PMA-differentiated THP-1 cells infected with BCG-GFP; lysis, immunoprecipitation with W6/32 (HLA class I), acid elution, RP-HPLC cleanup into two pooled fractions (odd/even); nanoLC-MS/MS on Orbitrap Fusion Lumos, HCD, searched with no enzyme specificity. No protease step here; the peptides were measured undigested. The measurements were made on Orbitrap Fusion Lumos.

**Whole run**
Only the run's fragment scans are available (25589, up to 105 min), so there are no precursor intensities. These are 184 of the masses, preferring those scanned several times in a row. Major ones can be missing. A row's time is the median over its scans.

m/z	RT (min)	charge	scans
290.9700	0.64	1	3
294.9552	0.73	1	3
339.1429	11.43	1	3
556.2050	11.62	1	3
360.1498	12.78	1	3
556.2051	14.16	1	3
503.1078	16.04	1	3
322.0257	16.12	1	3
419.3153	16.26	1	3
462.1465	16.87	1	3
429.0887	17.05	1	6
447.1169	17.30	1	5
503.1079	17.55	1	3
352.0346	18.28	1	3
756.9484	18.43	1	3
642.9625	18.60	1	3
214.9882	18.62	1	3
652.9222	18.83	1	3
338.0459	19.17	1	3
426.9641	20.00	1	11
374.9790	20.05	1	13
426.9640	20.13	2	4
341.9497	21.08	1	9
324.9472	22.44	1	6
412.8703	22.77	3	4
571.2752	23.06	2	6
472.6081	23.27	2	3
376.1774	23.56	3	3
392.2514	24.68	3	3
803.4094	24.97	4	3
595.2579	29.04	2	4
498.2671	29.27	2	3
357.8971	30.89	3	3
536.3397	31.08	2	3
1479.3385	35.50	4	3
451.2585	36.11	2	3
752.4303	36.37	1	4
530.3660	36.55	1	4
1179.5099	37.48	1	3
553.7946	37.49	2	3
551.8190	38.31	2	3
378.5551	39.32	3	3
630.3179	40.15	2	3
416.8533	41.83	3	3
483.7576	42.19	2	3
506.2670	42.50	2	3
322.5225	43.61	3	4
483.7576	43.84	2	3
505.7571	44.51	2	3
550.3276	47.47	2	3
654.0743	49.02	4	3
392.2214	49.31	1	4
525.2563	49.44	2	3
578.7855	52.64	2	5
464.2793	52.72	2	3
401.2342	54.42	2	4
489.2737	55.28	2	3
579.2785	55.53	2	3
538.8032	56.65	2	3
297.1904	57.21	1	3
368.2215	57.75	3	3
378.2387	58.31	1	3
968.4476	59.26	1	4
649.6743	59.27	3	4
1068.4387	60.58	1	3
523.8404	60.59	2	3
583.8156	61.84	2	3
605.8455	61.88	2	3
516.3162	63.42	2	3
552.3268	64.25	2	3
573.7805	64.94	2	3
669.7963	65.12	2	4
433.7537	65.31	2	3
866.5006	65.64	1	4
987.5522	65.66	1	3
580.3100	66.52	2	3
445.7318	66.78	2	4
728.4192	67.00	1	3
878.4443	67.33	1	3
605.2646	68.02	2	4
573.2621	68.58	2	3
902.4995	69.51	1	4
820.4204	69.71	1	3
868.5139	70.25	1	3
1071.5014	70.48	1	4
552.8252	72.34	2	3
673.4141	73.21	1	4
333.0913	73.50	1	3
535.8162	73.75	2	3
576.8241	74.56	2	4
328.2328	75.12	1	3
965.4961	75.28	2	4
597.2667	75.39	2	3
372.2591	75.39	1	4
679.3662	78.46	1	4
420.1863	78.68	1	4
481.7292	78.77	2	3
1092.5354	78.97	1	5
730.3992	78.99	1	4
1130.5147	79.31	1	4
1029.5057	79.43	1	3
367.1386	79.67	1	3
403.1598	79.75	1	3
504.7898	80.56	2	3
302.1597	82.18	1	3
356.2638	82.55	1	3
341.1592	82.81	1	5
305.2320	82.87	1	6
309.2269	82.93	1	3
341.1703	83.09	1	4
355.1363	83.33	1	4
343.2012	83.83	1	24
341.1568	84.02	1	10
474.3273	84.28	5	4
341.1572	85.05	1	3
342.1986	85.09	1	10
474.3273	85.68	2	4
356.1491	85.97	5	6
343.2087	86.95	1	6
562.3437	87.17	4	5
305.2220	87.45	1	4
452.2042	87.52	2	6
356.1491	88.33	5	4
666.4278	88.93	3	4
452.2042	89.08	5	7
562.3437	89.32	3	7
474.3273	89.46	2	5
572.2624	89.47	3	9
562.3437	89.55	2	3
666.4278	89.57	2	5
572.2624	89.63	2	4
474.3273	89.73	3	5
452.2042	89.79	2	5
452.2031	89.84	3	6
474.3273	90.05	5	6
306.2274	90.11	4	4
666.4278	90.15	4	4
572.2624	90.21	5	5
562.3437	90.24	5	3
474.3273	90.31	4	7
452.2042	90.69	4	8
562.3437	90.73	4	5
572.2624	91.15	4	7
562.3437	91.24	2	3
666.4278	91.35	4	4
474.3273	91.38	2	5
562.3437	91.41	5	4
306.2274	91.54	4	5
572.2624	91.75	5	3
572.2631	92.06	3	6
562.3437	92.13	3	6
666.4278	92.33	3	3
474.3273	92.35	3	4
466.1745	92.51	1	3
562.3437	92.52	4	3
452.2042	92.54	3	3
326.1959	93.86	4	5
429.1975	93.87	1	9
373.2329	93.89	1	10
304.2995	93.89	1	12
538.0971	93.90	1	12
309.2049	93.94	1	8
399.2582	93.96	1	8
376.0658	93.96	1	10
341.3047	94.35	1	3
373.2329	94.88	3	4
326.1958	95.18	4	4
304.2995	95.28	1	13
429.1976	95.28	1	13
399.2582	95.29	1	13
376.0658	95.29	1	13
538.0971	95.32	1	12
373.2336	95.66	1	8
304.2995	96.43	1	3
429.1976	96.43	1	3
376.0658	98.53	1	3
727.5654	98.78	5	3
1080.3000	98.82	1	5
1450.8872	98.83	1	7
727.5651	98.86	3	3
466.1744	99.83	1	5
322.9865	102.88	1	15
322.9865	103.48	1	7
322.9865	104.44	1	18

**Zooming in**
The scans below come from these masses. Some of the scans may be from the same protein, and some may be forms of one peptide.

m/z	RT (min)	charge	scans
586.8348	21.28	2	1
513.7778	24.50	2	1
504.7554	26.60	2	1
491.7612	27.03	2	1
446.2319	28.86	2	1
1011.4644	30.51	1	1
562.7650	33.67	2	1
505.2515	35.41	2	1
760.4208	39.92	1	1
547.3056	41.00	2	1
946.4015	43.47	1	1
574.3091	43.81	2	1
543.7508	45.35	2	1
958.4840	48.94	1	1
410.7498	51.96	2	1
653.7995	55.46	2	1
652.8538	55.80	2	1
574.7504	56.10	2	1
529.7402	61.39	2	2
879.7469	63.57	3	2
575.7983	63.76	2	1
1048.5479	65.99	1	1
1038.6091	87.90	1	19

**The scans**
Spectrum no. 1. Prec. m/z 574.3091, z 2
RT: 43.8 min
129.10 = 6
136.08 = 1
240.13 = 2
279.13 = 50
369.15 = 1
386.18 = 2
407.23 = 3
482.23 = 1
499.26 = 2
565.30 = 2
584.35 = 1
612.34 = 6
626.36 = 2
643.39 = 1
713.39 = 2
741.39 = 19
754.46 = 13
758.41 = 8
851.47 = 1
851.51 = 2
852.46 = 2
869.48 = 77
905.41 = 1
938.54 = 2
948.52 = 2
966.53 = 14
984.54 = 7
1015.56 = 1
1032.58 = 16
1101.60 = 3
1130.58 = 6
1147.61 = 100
Hits:
  DNRLLEKPY [99%]
Source protein: Protein PRRC2C (PRRC2C, Q9Y520, Homo sapiens)
Peaks accounted for: 279.13 (y2), 407.23 (y3), 1032.58 (y8), 386.18 (b3), 499.26 (b4), 612.34 (b5), 741.39 (b6), 869.48 (b7), 966.53 (b8), 1015.56 (y8-NH3), 369.15 (b3-NH3), 482.23 (b4-NH3), 851.47 (b7-H2O), 852.46 (b7-NH3), 948.52 (b8-H2O), 584.35 (a5), 713.39 (a6), 938.54 (a8), 565.30 (precursor-H2O(2+)), 1147.61 (precursor), 136.08 (imm(Y))

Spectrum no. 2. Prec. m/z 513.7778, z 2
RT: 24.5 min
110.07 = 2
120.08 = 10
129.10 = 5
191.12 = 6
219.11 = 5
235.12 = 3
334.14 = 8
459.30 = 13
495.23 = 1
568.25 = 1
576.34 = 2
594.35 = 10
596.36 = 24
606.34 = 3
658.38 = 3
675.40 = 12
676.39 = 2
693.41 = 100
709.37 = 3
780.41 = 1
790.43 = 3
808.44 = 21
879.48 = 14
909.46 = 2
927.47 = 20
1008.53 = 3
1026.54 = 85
Hits:
  FADPHGKRV [99%]
Source protein: CLIP-associating protein 2 (CLASP2, O75122, Homo sapiens)
Peaks accounted for: 459.30 (y4), 596.36 (y5), 693.41 (y6), 808.44 (y7), 879.48 (y8), 219.11 (b2), 334.14 (b3), 568.25 (b5), 909.46 (b8), 676.39 (y6-NH3), 790.43 (y7-H2O), 191.12 (a2), 1026.54 (precursor), 235.12 (internal-PH), 576.34 (internal-PHGKR), 110.07 (imm(H)), 120.08 (imm(F))

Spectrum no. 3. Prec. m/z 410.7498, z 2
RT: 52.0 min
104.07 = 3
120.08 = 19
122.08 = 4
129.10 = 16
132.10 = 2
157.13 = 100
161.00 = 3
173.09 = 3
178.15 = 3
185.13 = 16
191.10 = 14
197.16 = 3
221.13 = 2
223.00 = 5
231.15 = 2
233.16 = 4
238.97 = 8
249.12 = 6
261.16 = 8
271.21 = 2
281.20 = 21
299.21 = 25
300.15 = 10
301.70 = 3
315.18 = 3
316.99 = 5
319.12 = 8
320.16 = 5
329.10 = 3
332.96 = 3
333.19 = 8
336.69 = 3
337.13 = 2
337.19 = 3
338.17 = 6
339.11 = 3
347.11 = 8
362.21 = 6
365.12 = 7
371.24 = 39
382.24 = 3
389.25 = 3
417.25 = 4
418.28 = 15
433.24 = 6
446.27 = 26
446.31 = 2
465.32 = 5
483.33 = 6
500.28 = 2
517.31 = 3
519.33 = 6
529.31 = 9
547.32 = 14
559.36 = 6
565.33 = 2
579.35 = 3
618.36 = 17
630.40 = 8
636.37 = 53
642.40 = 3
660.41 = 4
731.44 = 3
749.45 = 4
Hits:
  ALGKIFTA [99%]
Source protein: Fucose-1-phosphate guanylyltransferase (FPGT, O14772, Homo sapiens)
Peaks accounted for: 191.10 (y2), 338.17 (y3), 579.35 (y5), 636.37 (y6), 749.45 (y7), 185.13 (b2), 483.33 (b5), 630.40 (b6), 731.44 (b7), 173.09 (y2-H2O), 320.16 (y3-H2O), 433.24 (y4-H2O), 618.36 (y6-H2O), 465.32 (b5-H2O), 233.16 (b5-H2O(2+)), 157.13 (a2), 221.13 (internal-FT-CO), 249.12 (internal-FT), 261.16 (internal-IF), 299.21 (internal-LGK), 362.21 (internal-IFT), 389.25 (internal-KIF), 446.27 (internal-GKIF), 120.08 (imm(F))

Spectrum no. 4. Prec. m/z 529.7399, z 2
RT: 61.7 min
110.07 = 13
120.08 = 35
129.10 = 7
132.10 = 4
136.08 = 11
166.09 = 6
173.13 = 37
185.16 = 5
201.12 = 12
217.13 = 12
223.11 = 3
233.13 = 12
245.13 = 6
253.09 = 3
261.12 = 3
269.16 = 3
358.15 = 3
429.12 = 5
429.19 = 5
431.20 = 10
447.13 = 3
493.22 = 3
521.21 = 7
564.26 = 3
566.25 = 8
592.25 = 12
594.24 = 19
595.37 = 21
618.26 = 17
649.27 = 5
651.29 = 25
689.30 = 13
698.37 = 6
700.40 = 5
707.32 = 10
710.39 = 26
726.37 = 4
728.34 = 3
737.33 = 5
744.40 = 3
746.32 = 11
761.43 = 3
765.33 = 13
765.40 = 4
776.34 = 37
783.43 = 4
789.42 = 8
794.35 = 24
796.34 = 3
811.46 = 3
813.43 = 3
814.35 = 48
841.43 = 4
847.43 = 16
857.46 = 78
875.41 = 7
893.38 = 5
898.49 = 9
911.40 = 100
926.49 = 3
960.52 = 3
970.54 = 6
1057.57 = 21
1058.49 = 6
Hits:
  FPYGYHAGF [99%]
Source protein: Lysine-specific demethylase 4B (KDM4B, O94953, Homo sapiens) (or a close relative)
Peaks accounted for: 166.09 (y1), 223.11 (y2), 431.20 (y4), 651.29 (y6), 814.35 (y7), 911.40 (y8), 245.13 (b2), 765.33 (b6), 893.38 (b8), 217.13 (a2), 737.33 (a6), 358.15 (internal-GYH), 429.19 (internal-GYHA), 521.21 (internal-YGYH), 618.26 (internal-PYGYH), 689.30 (internal-PYGYHA), 110.07 (imm(H)), 120.08 (imm(F)), 136.08 (imm(Y))
Likely interfering peptide: SLFDARVHL (2+, m/z 529.29): 132.10 (y1), 201.12 (b2), 269.16 (y2), 595.37 (y5), 710.39 (y6), 789.42 (b7), 857.46 (y7), 926.49 (b8), 970.54 (y8)

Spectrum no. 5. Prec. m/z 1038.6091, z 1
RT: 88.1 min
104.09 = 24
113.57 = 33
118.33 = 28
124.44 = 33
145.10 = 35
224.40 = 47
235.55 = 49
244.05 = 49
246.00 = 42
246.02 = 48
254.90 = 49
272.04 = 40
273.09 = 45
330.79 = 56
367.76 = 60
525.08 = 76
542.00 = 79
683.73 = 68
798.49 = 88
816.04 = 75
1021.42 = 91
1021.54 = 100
Hits:
  (+42.01)-TPARVISPR [35%]
Source protein: Uncharacterized protein (ERS007661_04079, A0A654ZLX6, Mycobacterium tuberculosis), if the peptide is right
Peaks accounted for: 798.49 (y7)

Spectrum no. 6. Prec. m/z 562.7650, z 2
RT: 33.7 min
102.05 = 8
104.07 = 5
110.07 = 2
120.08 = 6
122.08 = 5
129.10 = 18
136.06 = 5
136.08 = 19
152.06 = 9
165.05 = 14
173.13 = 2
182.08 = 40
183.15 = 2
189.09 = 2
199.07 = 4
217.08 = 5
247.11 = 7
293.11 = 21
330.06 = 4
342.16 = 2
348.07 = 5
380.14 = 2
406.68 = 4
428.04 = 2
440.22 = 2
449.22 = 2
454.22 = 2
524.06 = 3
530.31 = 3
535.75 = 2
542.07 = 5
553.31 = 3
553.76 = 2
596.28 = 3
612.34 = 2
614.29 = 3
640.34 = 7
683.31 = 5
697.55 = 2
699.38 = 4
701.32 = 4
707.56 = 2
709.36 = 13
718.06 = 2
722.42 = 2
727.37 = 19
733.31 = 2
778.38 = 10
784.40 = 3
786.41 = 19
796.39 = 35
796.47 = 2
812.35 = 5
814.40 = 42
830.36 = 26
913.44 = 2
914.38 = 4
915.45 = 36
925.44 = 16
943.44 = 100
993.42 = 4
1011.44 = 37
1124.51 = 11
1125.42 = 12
Hits:
  LPREGSSSEY [99%]
Source protein: Zinc finger CCHC domain-containing protein 14 (ZCCHC14, Q8WYQ9, Homo sapiens)
Peaks accounted for: 182.08 (y1), 914.38 (y8), 1011.44 (y9), 553.31 (b5), 640.34 (b6), 727.37 (b7), 814.40 (b8), 943.44 (b9), 293.11 (y2-H2O), 380.14 (y3-H2O), 993.42 (y9-H2O), 709.36 (b7-H2O), 796.39 (b8-H2O), 925.44 (b9-H2O), 183.15 (a2), 612.34 (a6), 699.38 (a7), 786.41 (a8), 915.45 (a9), 553.76 (precursor-H2O(2+)), 1124.51 (precursor), 189.09 (internal-SE-CO), 199.07 (internal-SE-H2O), 217.08 (internal-SE), 440.22 (internal-PREG), 614.29 (internal-PREGSS), 102.05 (imm(E)), 136.08 (imm(Y))

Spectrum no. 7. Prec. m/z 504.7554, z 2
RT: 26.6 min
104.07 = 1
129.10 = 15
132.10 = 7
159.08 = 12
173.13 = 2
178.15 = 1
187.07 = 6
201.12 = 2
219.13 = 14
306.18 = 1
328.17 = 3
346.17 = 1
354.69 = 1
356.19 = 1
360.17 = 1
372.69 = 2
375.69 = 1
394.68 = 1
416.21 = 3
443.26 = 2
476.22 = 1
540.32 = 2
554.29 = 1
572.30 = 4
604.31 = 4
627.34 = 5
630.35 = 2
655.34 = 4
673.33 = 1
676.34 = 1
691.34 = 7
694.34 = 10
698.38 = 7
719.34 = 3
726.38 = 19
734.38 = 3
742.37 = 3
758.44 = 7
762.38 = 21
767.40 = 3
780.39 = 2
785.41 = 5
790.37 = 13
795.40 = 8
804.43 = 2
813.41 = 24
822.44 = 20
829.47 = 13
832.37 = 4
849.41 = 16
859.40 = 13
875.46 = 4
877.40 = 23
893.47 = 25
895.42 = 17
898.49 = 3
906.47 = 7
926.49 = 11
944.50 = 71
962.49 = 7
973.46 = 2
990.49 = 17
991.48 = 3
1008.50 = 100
Hits:
  DAKKEM(+15.99)ASL [99%]
Source protein: Protein diaphanous homolog 1 (DIAPH1, O60610, Homo sapiens)
Peaks accounted for: 132.10 (y1), 219.13 (y2), 694.34 (y6), 822.44 (y7), 893.47 (y8), 187.07 (b2), 443.26 (b4), 572.30 (b5), 719.34 (b6), 360.17 (b6(2+)), 790.37 (b7), 877.40 (b8), 201.12 (y2-H2O), 630.35 (y6-CH4SO), 676.34 (y6-H2O), 758.44 (y7-CH4SO), 804.43 (y7-H2O), 829.47 (y8-CH4SO), 875.46 (y8-H2O), 554.29 (b5-H2O), 655.34 (b6-CH4SO), 726.38 (b7-CH4SO), 813.41 (b8-CH4SO), 859.40 (b8-H2O), 159.08 (a2), 691.34 (a6), 762.38 (a7), 849.41 (a8), 1008.50 (precursor), 476.22 (internal-KEM(+15.99)A)

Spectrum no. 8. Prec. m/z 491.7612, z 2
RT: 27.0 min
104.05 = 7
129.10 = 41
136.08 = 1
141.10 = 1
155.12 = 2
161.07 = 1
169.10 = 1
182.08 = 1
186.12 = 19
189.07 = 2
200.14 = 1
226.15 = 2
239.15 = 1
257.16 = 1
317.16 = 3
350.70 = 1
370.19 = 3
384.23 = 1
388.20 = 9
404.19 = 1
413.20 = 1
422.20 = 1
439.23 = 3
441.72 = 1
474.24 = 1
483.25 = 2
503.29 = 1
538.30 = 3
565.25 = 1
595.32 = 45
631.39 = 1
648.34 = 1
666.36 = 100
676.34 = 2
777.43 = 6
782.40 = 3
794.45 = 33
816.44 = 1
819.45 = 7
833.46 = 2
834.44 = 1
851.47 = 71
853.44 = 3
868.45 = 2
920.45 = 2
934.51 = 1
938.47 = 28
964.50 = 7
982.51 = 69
Hits:
  MGKAGVRTY [99%]
Source protein: Versican core protein (VCAN, P13611, Homo sapiens)
Peaks accounted for: 182.08 (y1), 439.23 (y3), 538.30 (y4), 595.32 (y5), 666.36 (y6), 794.45 (y7), 851.47 (y8), 189.07 (b2), 317.16 (b3), 388.20 (b4), 350.70 (b7(2+)), 422.20 (y3-NH3), 648.34 (y6-H2O), 777.43 (y7-NH3), 833.46 (y8-H2O), 834.44 (y8-NH3), 370.19 (b4-H2O), 161.07 (a2), 982.51 (precursor), 186.12 (internal-GK), 200.14 (internal-KA), 257.16 (internal-GKA), 384.23 (internal-AGVR), 104.05 (imm(M)), 136.08 (imm(Y))

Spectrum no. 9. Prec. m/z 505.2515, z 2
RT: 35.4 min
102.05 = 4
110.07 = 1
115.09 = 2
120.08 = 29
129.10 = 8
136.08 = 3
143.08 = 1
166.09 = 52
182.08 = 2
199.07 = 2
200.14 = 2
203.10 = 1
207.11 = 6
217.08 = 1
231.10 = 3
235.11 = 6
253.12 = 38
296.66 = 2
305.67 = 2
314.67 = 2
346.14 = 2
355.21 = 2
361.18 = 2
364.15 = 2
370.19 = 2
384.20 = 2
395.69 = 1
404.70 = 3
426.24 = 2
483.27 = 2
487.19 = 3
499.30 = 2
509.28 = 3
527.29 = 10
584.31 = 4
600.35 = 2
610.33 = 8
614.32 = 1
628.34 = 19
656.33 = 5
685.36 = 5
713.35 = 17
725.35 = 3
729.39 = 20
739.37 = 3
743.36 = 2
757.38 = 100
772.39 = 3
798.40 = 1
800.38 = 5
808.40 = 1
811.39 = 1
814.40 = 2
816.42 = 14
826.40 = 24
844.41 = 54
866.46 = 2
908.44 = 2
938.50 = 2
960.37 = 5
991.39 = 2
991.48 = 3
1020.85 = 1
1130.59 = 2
Hits:
  TPRATTESF [99%]
Source protein: Nuclear receptor corepressor 1 (NCOR1, O75376, Homo sapiens)
Peaks accounted for: 166.09 (y1), 253.12 (y2), 811.39 (y7), 908.44 (y8), 355.21 (b3), 426.24 (b4), 527.29 (b5), 628.34 (b6), 314.67 (b6(2+)), 757.38 (b7), 844.41 (b8), 235.11 (y2-H2O), 364.15 (y3-H2O), 509.28 (b5-H2O), 610.33 (b6-H2O), 305.67 (b6-H2O(2+)), 739.37 (b7-H2O), 370.19 (b7-H2O(2+)), 826.40 (b8-H2O), 499.30 (a5), 600.35 (a6), 729.39 (a7), 816.42 (a8), 199.07 (internal-ES-H2O), 203.10 (internal-TT), 217.08 (internal-ES), 231.10 (internal-TE), 656.33 (internal-PRATTE), 102.05 (imm(E)), 120.08 (imm(F))

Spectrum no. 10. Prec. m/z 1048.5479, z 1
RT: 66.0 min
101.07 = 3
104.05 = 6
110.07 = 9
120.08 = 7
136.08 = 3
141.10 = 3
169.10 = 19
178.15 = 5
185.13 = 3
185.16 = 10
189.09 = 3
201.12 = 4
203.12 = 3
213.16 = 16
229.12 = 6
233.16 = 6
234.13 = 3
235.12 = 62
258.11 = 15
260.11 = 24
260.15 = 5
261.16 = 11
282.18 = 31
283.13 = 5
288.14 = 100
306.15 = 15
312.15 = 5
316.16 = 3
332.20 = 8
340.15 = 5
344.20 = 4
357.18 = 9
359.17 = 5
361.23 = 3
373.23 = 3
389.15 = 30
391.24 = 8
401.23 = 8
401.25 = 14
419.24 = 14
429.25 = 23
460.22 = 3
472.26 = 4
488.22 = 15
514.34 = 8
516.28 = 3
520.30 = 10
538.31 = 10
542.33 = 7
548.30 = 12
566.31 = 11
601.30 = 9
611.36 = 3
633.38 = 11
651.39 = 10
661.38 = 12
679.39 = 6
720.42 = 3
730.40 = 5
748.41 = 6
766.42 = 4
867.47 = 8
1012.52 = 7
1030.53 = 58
Hits:
  HPALFLSTY [99%]
Source protein: E3 ubiquitin-protein ligase RNF103 (RNF103, O00237, Homo sapiens)
Peaks accounted for: 283.13 (y2), 235.12 (b2), 306.15 (b3), 419.24 (b4), 566.31 (b5), 679.39 (b6), 766.42 (b7), 867.47 (b8), 401.23 (b4-H2O), 548.30 (b5-H2O), 661.38 (b6-H2O), 748.41 (b7-H2O), 391.24 (a4), 538.31 (a5), 651.39 (a6), 1030.53 (precursor-H2O), 282.18 (internal-PAL), 332.20 (internal-ALF), 429.25 (internal-PALF), 542.33 (internal-PALFL), 110.07 (imm(H)), 120.08 (imm(F)), 136.08 (imm(Y))

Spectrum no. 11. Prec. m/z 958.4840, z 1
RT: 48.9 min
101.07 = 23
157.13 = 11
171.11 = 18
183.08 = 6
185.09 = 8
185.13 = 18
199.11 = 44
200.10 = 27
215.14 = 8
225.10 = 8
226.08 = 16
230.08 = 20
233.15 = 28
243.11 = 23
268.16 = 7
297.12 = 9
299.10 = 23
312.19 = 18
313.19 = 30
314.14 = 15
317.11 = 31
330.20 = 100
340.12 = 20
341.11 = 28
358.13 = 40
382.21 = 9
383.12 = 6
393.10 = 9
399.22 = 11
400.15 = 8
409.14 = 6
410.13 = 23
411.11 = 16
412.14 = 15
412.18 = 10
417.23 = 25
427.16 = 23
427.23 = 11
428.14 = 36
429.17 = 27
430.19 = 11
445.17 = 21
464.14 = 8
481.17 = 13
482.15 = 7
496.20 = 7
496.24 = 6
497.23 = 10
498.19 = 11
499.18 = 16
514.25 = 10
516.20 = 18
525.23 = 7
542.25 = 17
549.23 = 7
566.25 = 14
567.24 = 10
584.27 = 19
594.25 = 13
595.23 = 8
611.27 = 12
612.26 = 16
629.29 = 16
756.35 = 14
Hits:
  IAQNDSPTL [99%]
Source protein: Serine/threonine-protein kinase TAO3 (TAOK3, Q9H2K8, Homo sapiens)
Peaks accounted for: 233.15 (y2), 330.20 (y3), 417.23 (y4), 185.13 (b2), 313.19 (b3), 427.23 (b4), 542.25 (b5), 629.29 (b6), 215.14 (y2-H2O), 312.19 (y3-H2O), 399.22 (y4-H2O), 514.25 (y5-H2O), 756.35 (y7-H2O), 525.23 (b5-NH3), 611.27 (b6-H2O), 612.26 (b6-NH3), 157.13 (a2), 299.10 (internal-NDS-H2O), 314.14 (internal-AQN), 317.11 (internal-NDS), 358.13 (internal-QND), 429.17 (internal-AQND), 445.17 (internal-QNDS), 101.07 (imm(Q))

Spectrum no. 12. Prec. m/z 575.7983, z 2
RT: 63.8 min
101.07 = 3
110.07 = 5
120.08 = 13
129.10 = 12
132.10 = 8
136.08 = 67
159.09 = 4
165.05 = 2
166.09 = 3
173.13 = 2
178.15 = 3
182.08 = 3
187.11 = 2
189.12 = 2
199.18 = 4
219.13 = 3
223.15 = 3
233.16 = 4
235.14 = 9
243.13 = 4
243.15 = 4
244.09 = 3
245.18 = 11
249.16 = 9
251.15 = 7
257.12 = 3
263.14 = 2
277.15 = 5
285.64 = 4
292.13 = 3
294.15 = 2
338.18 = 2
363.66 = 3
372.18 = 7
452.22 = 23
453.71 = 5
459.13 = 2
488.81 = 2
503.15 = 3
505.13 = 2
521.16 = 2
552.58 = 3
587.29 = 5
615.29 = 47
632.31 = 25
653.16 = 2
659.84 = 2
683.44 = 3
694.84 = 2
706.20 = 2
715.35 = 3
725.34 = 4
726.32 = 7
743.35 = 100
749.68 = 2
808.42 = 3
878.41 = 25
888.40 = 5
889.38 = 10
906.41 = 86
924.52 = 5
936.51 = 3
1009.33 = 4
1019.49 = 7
Hits:
  HLSNYQYLL [99%]
Source protein: Protein FAN (NSMAF, Q92636, Homo sapiens)
Peaks accounted for: 132.10 (y1), 245.18 (y2), 251.15 (b2), 338.18 (b3), 452.22 (b4), 615.29 (b5), 743.35 (b6), 372.18 (b6(2+)), 906.41 (b7), 453.71 (b7(2+)), 1019.49 (b8), 725.34 (b6-H2O), 726.32 (b6-NH3), 363.66 (b6-NH3(2+)), 888.40 (b7-H2O), 889.38 (b7-NH3), 223.15 (a2), 587.29 (a5), 715.35 (a6), 878.41 (a7), 249.16 (internal-YL-CO), 277.15 (internal-YL), 292.13 (internal-YQ), 101.07 (imm(Q)), 110.07 (imm(H)), 136.08 (imm(Y))

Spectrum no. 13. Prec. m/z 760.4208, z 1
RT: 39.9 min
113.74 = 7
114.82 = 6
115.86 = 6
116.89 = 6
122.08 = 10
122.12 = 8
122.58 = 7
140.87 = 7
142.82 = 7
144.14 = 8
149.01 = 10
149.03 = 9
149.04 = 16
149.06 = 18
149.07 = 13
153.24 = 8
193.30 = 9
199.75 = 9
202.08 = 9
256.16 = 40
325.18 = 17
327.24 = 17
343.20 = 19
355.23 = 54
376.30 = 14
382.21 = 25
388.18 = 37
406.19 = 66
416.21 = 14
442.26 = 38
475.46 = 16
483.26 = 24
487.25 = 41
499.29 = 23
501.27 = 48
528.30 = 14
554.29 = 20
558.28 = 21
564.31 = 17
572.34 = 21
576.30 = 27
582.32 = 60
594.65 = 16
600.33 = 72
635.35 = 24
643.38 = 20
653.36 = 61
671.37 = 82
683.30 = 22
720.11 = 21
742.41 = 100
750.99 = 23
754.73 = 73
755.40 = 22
Hits:
  LAAVSGTAA [95%]
Source protein: Interferon regulatory factor 2-binding protein 2 (IRF2BP2, Q7Z5L9, Homo sapiens)
Peaks accounted for: 406.19 (y5), 576.30 (y7), 256.16 (b3), 355.23 (b4), 442.26 (b5), 499.29 (b6), 600.33 (b7), 671.37 (b8), 388.18 (y5-H2O), 487.25 (y6-H2O), 558.28 (y7-H2O), 582.32 (b7-H2O), 653.36 (b8-H2O), 327.24 (a4), 643.38 (a8), 742.41 (precursor-H2O)

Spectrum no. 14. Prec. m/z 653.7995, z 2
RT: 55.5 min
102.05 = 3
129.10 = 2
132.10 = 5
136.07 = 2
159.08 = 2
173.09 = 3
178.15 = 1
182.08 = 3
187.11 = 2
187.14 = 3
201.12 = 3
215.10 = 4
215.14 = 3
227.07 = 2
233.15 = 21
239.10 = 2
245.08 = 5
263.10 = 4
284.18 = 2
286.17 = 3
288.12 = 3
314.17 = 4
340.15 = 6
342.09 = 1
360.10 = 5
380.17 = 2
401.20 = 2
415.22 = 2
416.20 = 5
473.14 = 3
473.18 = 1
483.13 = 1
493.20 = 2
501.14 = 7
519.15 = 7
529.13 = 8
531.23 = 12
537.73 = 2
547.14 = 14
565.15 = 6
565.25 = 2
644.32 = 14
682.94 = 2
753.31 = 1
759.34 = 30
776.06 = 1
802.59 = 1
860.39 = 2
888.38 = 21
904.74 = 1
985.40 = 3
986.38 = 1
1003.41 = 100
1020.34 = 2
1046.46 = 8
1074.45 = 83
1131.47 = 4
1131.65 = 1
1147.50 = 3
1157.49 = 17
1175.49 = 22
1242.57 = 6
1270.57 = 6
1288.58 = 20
Hits:
  RMQDLDEDATL [99%]
Source protein: Coatomer subunit epsilon (COPE, O14579, Homo sapiens)
Peaks accounted for: 132.10 (y1), 233.15 (y2), 416.20 (b3), 531.23 (b4), 644.32 (b5), 759.34 (b6), 380.17 (b6(2+)), 888.38 (b7), 1003.41 (b8), 1074.45 (b9), 537.73 (b9(2+)), 1175.49 (b10), 215.14 (y2-H2O), 286.17 (y3-H2O), 401.20 (y4-H2O), 985.40 (b8-H2O), 986.38 (b8-NH3), 493.20 (b8-H2O(2+)), 1157.49 (b10-H2O), 860.39 (a7), 1046.46 (a9), 1147.50 (a10), 173.09 (internal-AT), 227.07 (internal-DE-H2O), 245.08 (internal-DE), 288.12 (internal-DAT), 342.09 (internal-DED-H2O), 360.10 (internal-DED), 473.18 (internal-DLDE), 102.05 (imm(E))

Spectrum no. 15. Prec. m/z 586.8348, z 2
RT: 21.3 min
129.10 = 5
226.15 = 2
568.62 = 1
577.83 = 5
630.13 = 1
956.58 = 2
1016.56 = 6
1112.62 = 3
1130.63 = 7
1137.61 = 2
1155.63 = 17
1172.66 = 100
Hits: unassigned

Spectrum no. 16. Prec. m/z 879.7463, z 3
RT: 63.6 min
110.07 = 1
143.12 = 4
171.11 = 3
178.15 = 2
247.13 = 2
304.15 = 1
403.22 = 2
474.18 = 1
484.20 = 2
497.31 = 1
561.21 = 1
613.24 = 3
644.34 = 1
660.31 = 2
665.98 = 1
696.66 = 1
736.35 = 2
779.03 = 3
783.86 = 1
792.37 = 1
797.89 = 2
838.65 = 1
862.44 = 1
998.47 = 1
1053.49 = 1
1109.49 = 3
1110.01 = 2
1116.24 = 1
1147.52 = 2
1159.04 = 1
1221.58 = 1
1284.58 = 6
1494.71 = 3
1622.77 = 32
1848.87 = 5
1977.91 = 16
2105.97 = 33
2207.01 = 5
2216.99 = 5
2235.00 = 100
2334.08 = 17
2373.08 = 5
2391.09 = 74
Hits:
  (+42.01)-MYHSLSETRHPLQPEEQEVGID [99%]
Source protein: TBC1 domain family member 5 (TBC1D5, Q92609, Homo sapiens)
Peaks accounted for: 247.13 (y2), 304.15 (y3), 403.22 (y4), 474.18 (b3), 561.21 (b4), 1147.52 (b9), 1284.58 (b10), 1494.71 (b12), 1622.77 (b13), 1848.87 (b15), 1977.91 (b16), 2105.97 (b17), 1053.49 (b17(2+)), 2235.00 (b18), 2334.08 (b19), 2391.09 (b20), 2216.99 (b18-H2O), 1109.49 (b18-NH3(2+)), 1159.04 (b19-NH3(2+)), 2373.08 (b20-H2O), 2207.01 (a18), 143.12 (internal-GI-CO), 171.11 (internal-GI), 484.20 (internal-QPEE), 613.24 (internal-PEEQE), 110.07 (imm(H))

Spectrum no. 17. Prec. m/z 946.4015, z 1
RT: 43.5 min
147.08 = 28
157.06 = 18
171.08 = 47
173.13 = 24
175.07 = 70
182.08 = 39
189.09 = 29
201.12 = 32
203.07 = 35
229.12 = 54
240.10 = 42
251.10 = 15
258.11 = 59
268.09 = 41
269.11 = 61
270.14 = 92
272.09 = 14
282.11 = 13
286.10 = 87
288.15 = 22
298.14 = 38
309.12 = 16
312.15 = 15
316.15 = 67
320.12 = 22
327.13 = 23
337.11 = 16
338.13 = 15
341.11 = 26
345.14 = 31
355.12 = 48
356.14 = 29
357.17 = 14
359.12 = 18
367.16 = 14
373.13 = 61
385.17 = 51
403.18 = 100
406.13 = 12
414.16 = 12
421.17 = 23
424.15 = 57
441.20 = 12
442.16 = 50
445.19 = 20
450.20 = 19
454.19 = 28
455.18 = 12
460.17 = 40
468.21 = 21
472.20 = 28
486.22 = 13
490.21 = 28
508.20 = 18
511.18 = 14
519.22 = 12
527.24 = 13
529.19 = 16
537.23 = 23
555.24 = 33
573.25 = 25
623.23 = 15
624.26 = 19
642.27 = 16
Hits:
  SSIDSTSSY [98%]
Source protein: Phospholipase D1 (PLD1, Q13393, Homo sapiens)
Peaks accounted for: 182.08 (y1), 269.11 (y2), 356.14 (y3), 175.07 (b2), 288.15 (b3), 403.18 (b4), 490.21 (b5), 251.10 (y2-H2O), 338.13 (y3-H2O), 385.17 (b4-H2O), 472.20 (b5-H2O), 573.25 (b6-H2O), 147.08 (a2), 298.14 (internal-SID-H2O), 316.15 (internal-SID)

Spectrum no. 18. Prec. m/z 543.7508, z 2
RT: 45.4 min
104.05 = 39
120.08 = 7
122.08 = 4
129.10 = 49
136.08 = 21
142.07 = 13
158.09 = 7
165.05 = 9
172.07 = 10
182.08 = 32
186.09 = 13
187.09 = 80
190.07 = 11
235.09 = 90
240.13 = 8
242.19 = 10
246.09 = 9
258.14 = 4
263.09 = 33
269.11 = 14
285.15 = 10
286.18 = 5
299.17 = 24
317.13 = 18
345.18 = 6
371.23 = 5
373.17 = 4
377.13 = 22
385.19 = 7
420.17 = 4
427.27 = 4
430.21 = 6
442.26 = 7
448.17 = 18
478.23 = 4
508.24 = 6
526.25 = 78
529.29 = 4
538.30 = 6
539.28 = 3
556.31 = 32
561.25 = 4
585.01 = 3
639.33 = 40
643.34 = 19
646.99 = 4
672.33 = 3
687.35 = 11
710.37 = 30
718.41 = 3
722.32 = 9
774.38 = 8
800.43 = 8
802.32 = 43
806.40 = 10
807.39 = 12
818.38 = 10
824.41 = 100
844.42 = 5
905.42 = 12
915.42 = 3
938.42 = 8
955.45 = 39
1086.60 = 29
Hits:
  MMNAIKESY [99%]
Source protein: Polycomb protein EED (EED, O75530, Homo sapiens)
Peaks accounted for: 182.08 (y1), 269.11 (y2), 526.25 (y4), 639.33 (y5), 710.37 (y6), 824.41 (y7), 955.45 (y8), 478.23 (y8(2+)), 263.09 (b2), 377.13 (b3), 448.17 (b4), 561.25 (b5), 345.18 (b6(2+)), 818.38 (b7), 905.42 (b8), 508.24 (y4-H2O), 806.40 (y7-H2O), 807.39 (y7-NH3), 938.42 (y8-NH3), 235.09 (a2), 420.17 (a4), 158.09 (internal-NA-CO), 186.09 (internal-NA), 240.13 (internal-KE-H2O), 242.19 (internal-IK), 246.09 (internal-MN), 258.14 (internal-KE), 299.17 (internal-NAI), 317.13 (internal-MNA), 371.23 (internal-IKE), 427.27 (internal-NAIK), 430.21 (internal-MNAI), 442.26 (internal-AIKE), 104.05 (imm(M)), 136.08 (imm(Y))

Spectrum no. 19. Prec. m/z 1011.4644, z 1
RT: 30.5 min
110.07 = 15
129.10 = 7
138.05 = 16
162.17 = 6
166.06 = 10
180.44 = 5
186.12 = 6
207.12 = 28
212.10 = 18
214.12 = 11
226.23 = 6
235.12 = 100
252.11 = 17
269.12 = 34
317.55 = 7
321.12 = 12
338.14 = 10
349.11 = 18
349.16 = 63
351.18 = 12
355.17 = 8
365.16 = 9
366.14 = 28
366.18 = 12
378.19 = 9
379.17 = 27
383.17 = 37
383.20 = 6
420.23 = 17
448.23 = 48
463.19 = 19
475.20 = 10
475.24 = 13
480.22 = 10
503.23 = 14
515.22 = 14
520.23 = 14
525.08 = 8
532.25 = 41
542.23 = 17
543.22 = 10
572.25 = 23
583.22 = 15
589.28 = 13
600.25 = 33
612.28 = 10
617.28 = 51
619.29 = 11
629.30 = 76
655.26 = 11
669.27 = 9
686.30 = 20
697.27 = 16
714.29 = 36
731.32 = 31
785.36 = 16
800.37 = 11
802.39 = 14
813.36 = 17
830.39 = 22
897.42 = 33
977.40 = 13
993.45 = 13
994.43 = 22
Hits:
  NPGNPHNVY [99%]
Source protein: WW domain-binding protein 2 (WBP2, Q969T9, Homo sapiens)
Peaks accounted for: 532.25 (y4), 629.30 (y5), 800.37 (y7), 897.42 (y8), 212.10 (b2), 269.12 (b3), 383.17 (b4), 480.22 (b5), 617.28 (b6), 731.32 (b7), 830.39 (b8), 515.22 (y4-NH3), 612.28 (y5-NH3), 365.16 (b4-H2O), 366.14 (b4-NH3), 463.19 (b5-NH3), 600.25 (b6-NH3), 714.29 (b7-NH3), 813.36 (b8-NH3), 355.17 (a4), 589.28 (a6), 802.39 (a8), 993.45 (precursor-H2O), 994.43 (precursor-NH3), 186.12 (internal-NV-CO), 207.12 (internal-PH-CO), 214.12 (internal-NV), 235.12 (internal-PH), 252.11 (internal-HN), 349.16 (internal-NPH), 351.18 (internal-HNV), 366.18 (internal-PGNP), 448.23 (internal-PHNV), 503.23 (internal-PGNPH), 110.07 (imm(H))

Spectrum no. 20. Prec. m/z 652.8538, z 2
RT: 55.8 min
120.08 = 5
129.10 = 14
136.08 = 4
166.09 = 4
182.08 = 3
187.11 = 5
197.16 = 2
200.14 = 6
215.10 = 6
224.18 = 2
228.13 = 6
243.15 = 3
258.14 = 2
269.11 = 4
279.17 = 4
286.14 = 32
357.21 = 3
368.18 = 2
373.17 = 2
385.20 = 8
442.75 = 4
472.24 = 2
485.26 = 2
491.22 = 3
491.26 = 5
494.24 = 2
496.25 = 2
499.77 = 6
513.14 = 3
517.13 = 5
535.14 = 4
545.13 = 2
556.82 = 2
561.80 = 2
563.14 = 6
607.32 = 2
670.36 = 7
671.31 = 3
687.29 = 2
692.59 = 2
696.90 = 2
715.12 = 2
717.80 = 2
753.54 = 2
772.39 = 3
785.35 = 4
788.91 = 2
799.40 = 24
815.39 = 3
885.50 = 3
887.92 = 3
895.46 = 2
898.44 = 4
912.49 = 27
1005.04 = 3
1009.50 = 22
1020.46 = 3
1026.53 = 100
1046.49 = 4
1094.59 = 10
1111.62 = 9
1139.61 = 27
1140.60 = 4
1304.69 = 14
Hits:
  KLYQHEINLF [99%]
Source protein: CCAAT/enhancer-binding protein zeta (CEBPZ, Q03701, Homo sapiens)
Peaks accounted for: 166.09 (y1), 279.17 (y2), 772.39 (y6), 670.36 (b5), 799.40 (b6), 912.49 (b7), 1026.53 (b8), 1139.61 (b9), 1046.49 (y8-NH3), 224.18 (b2-H2O), 895.46 (b7-NH3), 1009.50 (b8-NH3), 561.80 (b9-NH3(2+)), 1111.62 (a9), 1304.69 (precursor), 200.14 (internal-IN-CO), 228.13 (internal-IN), 494.24 (internal-HEIN), 120.08 (imm(F)), 136.08 (imm(Y))

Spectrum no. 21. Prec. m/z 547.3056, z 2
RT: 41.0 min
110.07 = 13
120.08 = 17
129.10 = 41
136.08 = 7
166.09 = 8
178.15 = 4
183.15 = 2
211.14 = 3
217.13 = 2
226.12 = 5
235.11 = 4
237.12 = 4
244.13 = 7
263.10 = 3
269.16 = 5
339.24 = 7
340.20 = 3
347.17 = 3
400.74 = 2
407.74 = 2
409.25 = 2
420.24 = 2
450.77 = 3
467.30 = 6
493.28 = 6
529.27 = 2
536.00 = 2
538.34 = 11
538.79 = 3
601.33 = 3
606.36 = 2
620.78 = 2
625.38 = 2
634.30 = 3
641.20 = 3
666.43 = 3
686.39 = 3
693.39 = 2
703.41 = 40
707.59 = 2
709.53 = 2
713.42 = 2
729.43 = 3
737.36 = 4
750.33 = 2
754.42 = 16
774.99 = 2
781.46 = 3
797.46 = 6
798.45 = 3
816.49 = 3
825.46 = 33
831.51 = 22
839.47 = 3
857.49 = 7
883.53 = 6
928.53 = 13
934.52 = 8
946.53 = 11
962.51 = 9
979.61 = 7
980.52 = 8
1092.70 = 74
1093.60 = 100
Hits:
  FDKPIKQAF [99%]
Source protein: Transmembrane protein 245 (TMEM245, Q9H330, Homo sapiens)
Peaks accounted for: 166.09 (y1), 237.12 (y2), 493.28 (y4), 606.36 (y5), 703.41 (y6), 831.51 (y7), 946.53 (y8), 263.10 (b2), 601.33 (b5), 729.43 (b6), 857.49 (b7), 928.53 (b8), 347.17 (y3-H2O), 686.39 (y6-NH3), 407.74 (y7-NH3(2+)), 839.47 (b7-H2O), 420.24 (b7-H2O(2+)), 235.11 (a2), 538.79 (precursor-NH3(2+)), 1093.60 (precursor), 339.24 (internal-KPI), 467.30 (internal-PIKQ), 538.34 (internal-PIKQA), 120.08 (imm(F))

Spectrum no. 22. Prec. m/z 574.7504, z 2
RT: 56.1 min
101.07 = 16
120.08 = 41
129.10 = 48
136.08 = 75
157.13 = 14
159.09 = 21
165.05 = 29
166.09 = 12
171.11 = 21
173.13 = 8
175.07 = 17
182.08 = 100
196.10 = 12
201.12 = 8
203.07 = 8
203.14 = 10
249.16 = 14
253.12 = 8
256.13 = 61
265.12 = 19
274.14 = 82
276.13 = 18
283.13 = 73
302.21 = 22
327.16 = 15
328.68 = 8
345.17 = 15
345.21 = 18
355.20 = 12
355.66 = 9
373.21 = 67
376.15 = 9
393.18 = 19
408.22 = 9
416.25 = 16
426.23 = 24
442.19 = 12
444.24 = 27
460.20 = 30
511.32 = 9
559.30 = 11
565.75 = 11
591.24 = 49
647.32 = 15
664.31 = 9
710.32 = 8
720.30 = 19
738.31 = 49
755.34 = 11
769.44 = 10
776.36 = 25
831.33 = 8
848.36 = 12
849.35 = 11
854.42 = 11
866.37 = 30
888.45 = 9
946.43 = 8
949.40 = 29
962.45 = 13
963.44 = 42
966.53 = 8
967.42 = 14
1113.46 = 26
Hits:
  DSKEMFQTY [99%]
Source protein: Retroelement silencing factor 1 (RESF1, Q9HCM1, Homo sapiens)
Peaks accounted for: 182.08 (y1), 283.13 (y2), 946.43 (y7), 203.07 (b2), 460.20 (b4), 591.24 (b5), 738.31 (b6), 866.37 (b7), 967.42 (b8), 265.12 (y2-H2O), 393.18 (y3-H2O), 442.19 (b4-H2O), 720.30 (b6-H2O), 848.36 (b7-H2O), 949.40 (b8-H2O), 175.07 (a2), 710.32 (a6), 565.75 (precursor-H2O(2+)), 276.13 (internal-FQ), 327.16 (internal-SKE-H2O), 345.17 (internal-SKE), 101.07 (imm(Q)), 120.08 (imm(F)), 136.08 (imm(Y))

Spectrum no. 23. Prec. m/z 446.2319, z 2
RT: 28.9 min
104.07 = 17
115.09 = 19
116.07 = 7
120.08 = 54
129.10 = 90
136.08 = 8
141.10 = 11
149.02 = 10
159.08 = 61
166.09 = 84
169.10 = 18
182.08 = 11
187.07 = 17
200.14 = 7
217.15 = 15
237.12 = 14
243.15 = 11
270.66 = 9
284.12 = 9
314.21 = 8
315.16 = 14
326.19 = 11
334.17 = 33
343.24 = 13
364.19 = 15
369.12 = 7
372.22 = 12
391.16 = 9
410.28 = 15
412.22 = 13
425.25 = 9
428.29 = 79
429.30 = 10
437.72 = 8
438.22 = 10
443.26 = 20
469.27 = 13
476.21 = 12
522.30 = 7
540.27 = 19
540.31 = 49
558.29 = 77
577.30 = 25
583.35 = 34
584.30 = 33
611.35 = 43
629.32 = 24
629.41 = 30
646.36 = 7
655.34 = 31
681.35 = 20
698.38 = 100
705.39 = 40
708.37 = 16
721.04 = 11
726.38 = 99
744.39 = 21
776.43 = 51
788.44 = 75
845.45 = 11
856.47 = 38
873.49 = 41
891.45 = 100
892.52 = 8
Hits:
  DAKKDPAF [99%]
Source protein: Nuclear receptor corepressor 1 (NCOR1, O75376, Homo sapiens)
Peaks accounted for: 166.09 (y1), 237.12 (y2), 334.17 (y3), 577.30 (y5), 705.39 (y6), 776.43 (y7), 187.07 (b2), 315.16 (b3), 443.26 (b4), 558.29 (b5), 655.34 (b6), 726.38 (b7), 425.25 (b4-H2O), 540.27 (b5-H2O), 708.37 (b7-H2O), 159.08 (a2), 698.38 (a7), 437.72 (precursor-NH3(2+)), 891.45 (precursor), 284.12 (internal-DPA), 372.22 (internal-KKD), 412.22 (internal-KDPA), 469.27 (internal-KKDP), 120.08 (imm(F))

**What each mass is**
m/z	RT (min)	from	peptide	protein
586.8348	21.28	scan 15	unassigned	-
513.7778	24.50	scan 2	FADPHGKRV	CLASP2
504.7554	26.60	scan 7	DAKKEM(+15.99)ASL	DIAPH1
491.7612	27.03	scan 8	MGKAGVRTY	VCAN
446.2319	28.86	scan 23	DAKKDPAF	NCOR1
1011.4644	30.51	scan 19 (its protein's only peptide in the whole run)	NPGNPHNVY	WBP2 (rests on one peptide)
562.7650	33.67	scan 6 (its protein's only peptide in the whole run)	LPREGSSSEY	ZCCHC14 (rests on one peptide)
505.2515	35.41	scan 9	TPRATTESF	NCOR1
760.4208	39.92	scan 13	LAAVSGTAA	IRF2BP2
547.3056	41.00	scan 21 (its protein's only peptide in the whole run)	FDKPIKQAF	TMEM245 (rests on one peptide)
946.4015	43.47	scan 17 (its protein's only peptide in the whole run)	SSIDSTSSY	PLD1 (rests on one peptide)
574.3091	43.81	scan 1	DNRLLEKPY	PRRC2C
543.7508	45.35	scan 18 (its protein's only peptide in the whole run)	MMNAIKESY	EED (rests on one peptide)
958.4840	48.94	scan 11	IAQNDSPTL	TAOK3
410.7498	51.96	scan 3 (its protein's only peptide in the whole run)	ALGKIFTA	FPGT (rests on one peptide)
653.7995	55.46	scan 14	RMQDLDEDATL	COPE
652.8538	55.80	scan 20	KLYQHEINLF	CEBPZ
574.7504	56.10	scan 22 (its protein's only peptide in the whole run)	DSKEMFQTY	RESF1 (rests on one peptide)
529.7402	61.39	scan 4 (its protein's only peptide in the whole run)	FPYGYHAGF	KDM4B (or a close relative) (rests on one peptide)
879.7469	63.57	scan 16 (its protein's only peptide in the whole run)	(+42.01)-MYHSLSETRHPLQPEEQEVGID	TBC1D5 (rests on one peptide)
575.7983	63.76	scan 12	HLSNYQYLL	NSMAF
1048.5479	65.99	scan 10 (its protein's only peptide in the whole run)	HPALFLSTY	RNF103 (rests on one peptide)
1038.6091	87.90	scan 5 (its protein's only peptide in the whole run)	(+42.01)-TPARVISPR (only a guess)	Uncharacterized protein (A0A654ZLX6), if the peptide is right (rests on one peptide)

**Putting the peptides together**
- Scans 9 and 23: 2 peptides of Nuclear receptor corepressor 1 (NCOR1, O75376, Homo sapiens). These scans cover residues 142-149 and 1300-1308 of its 2440 residues.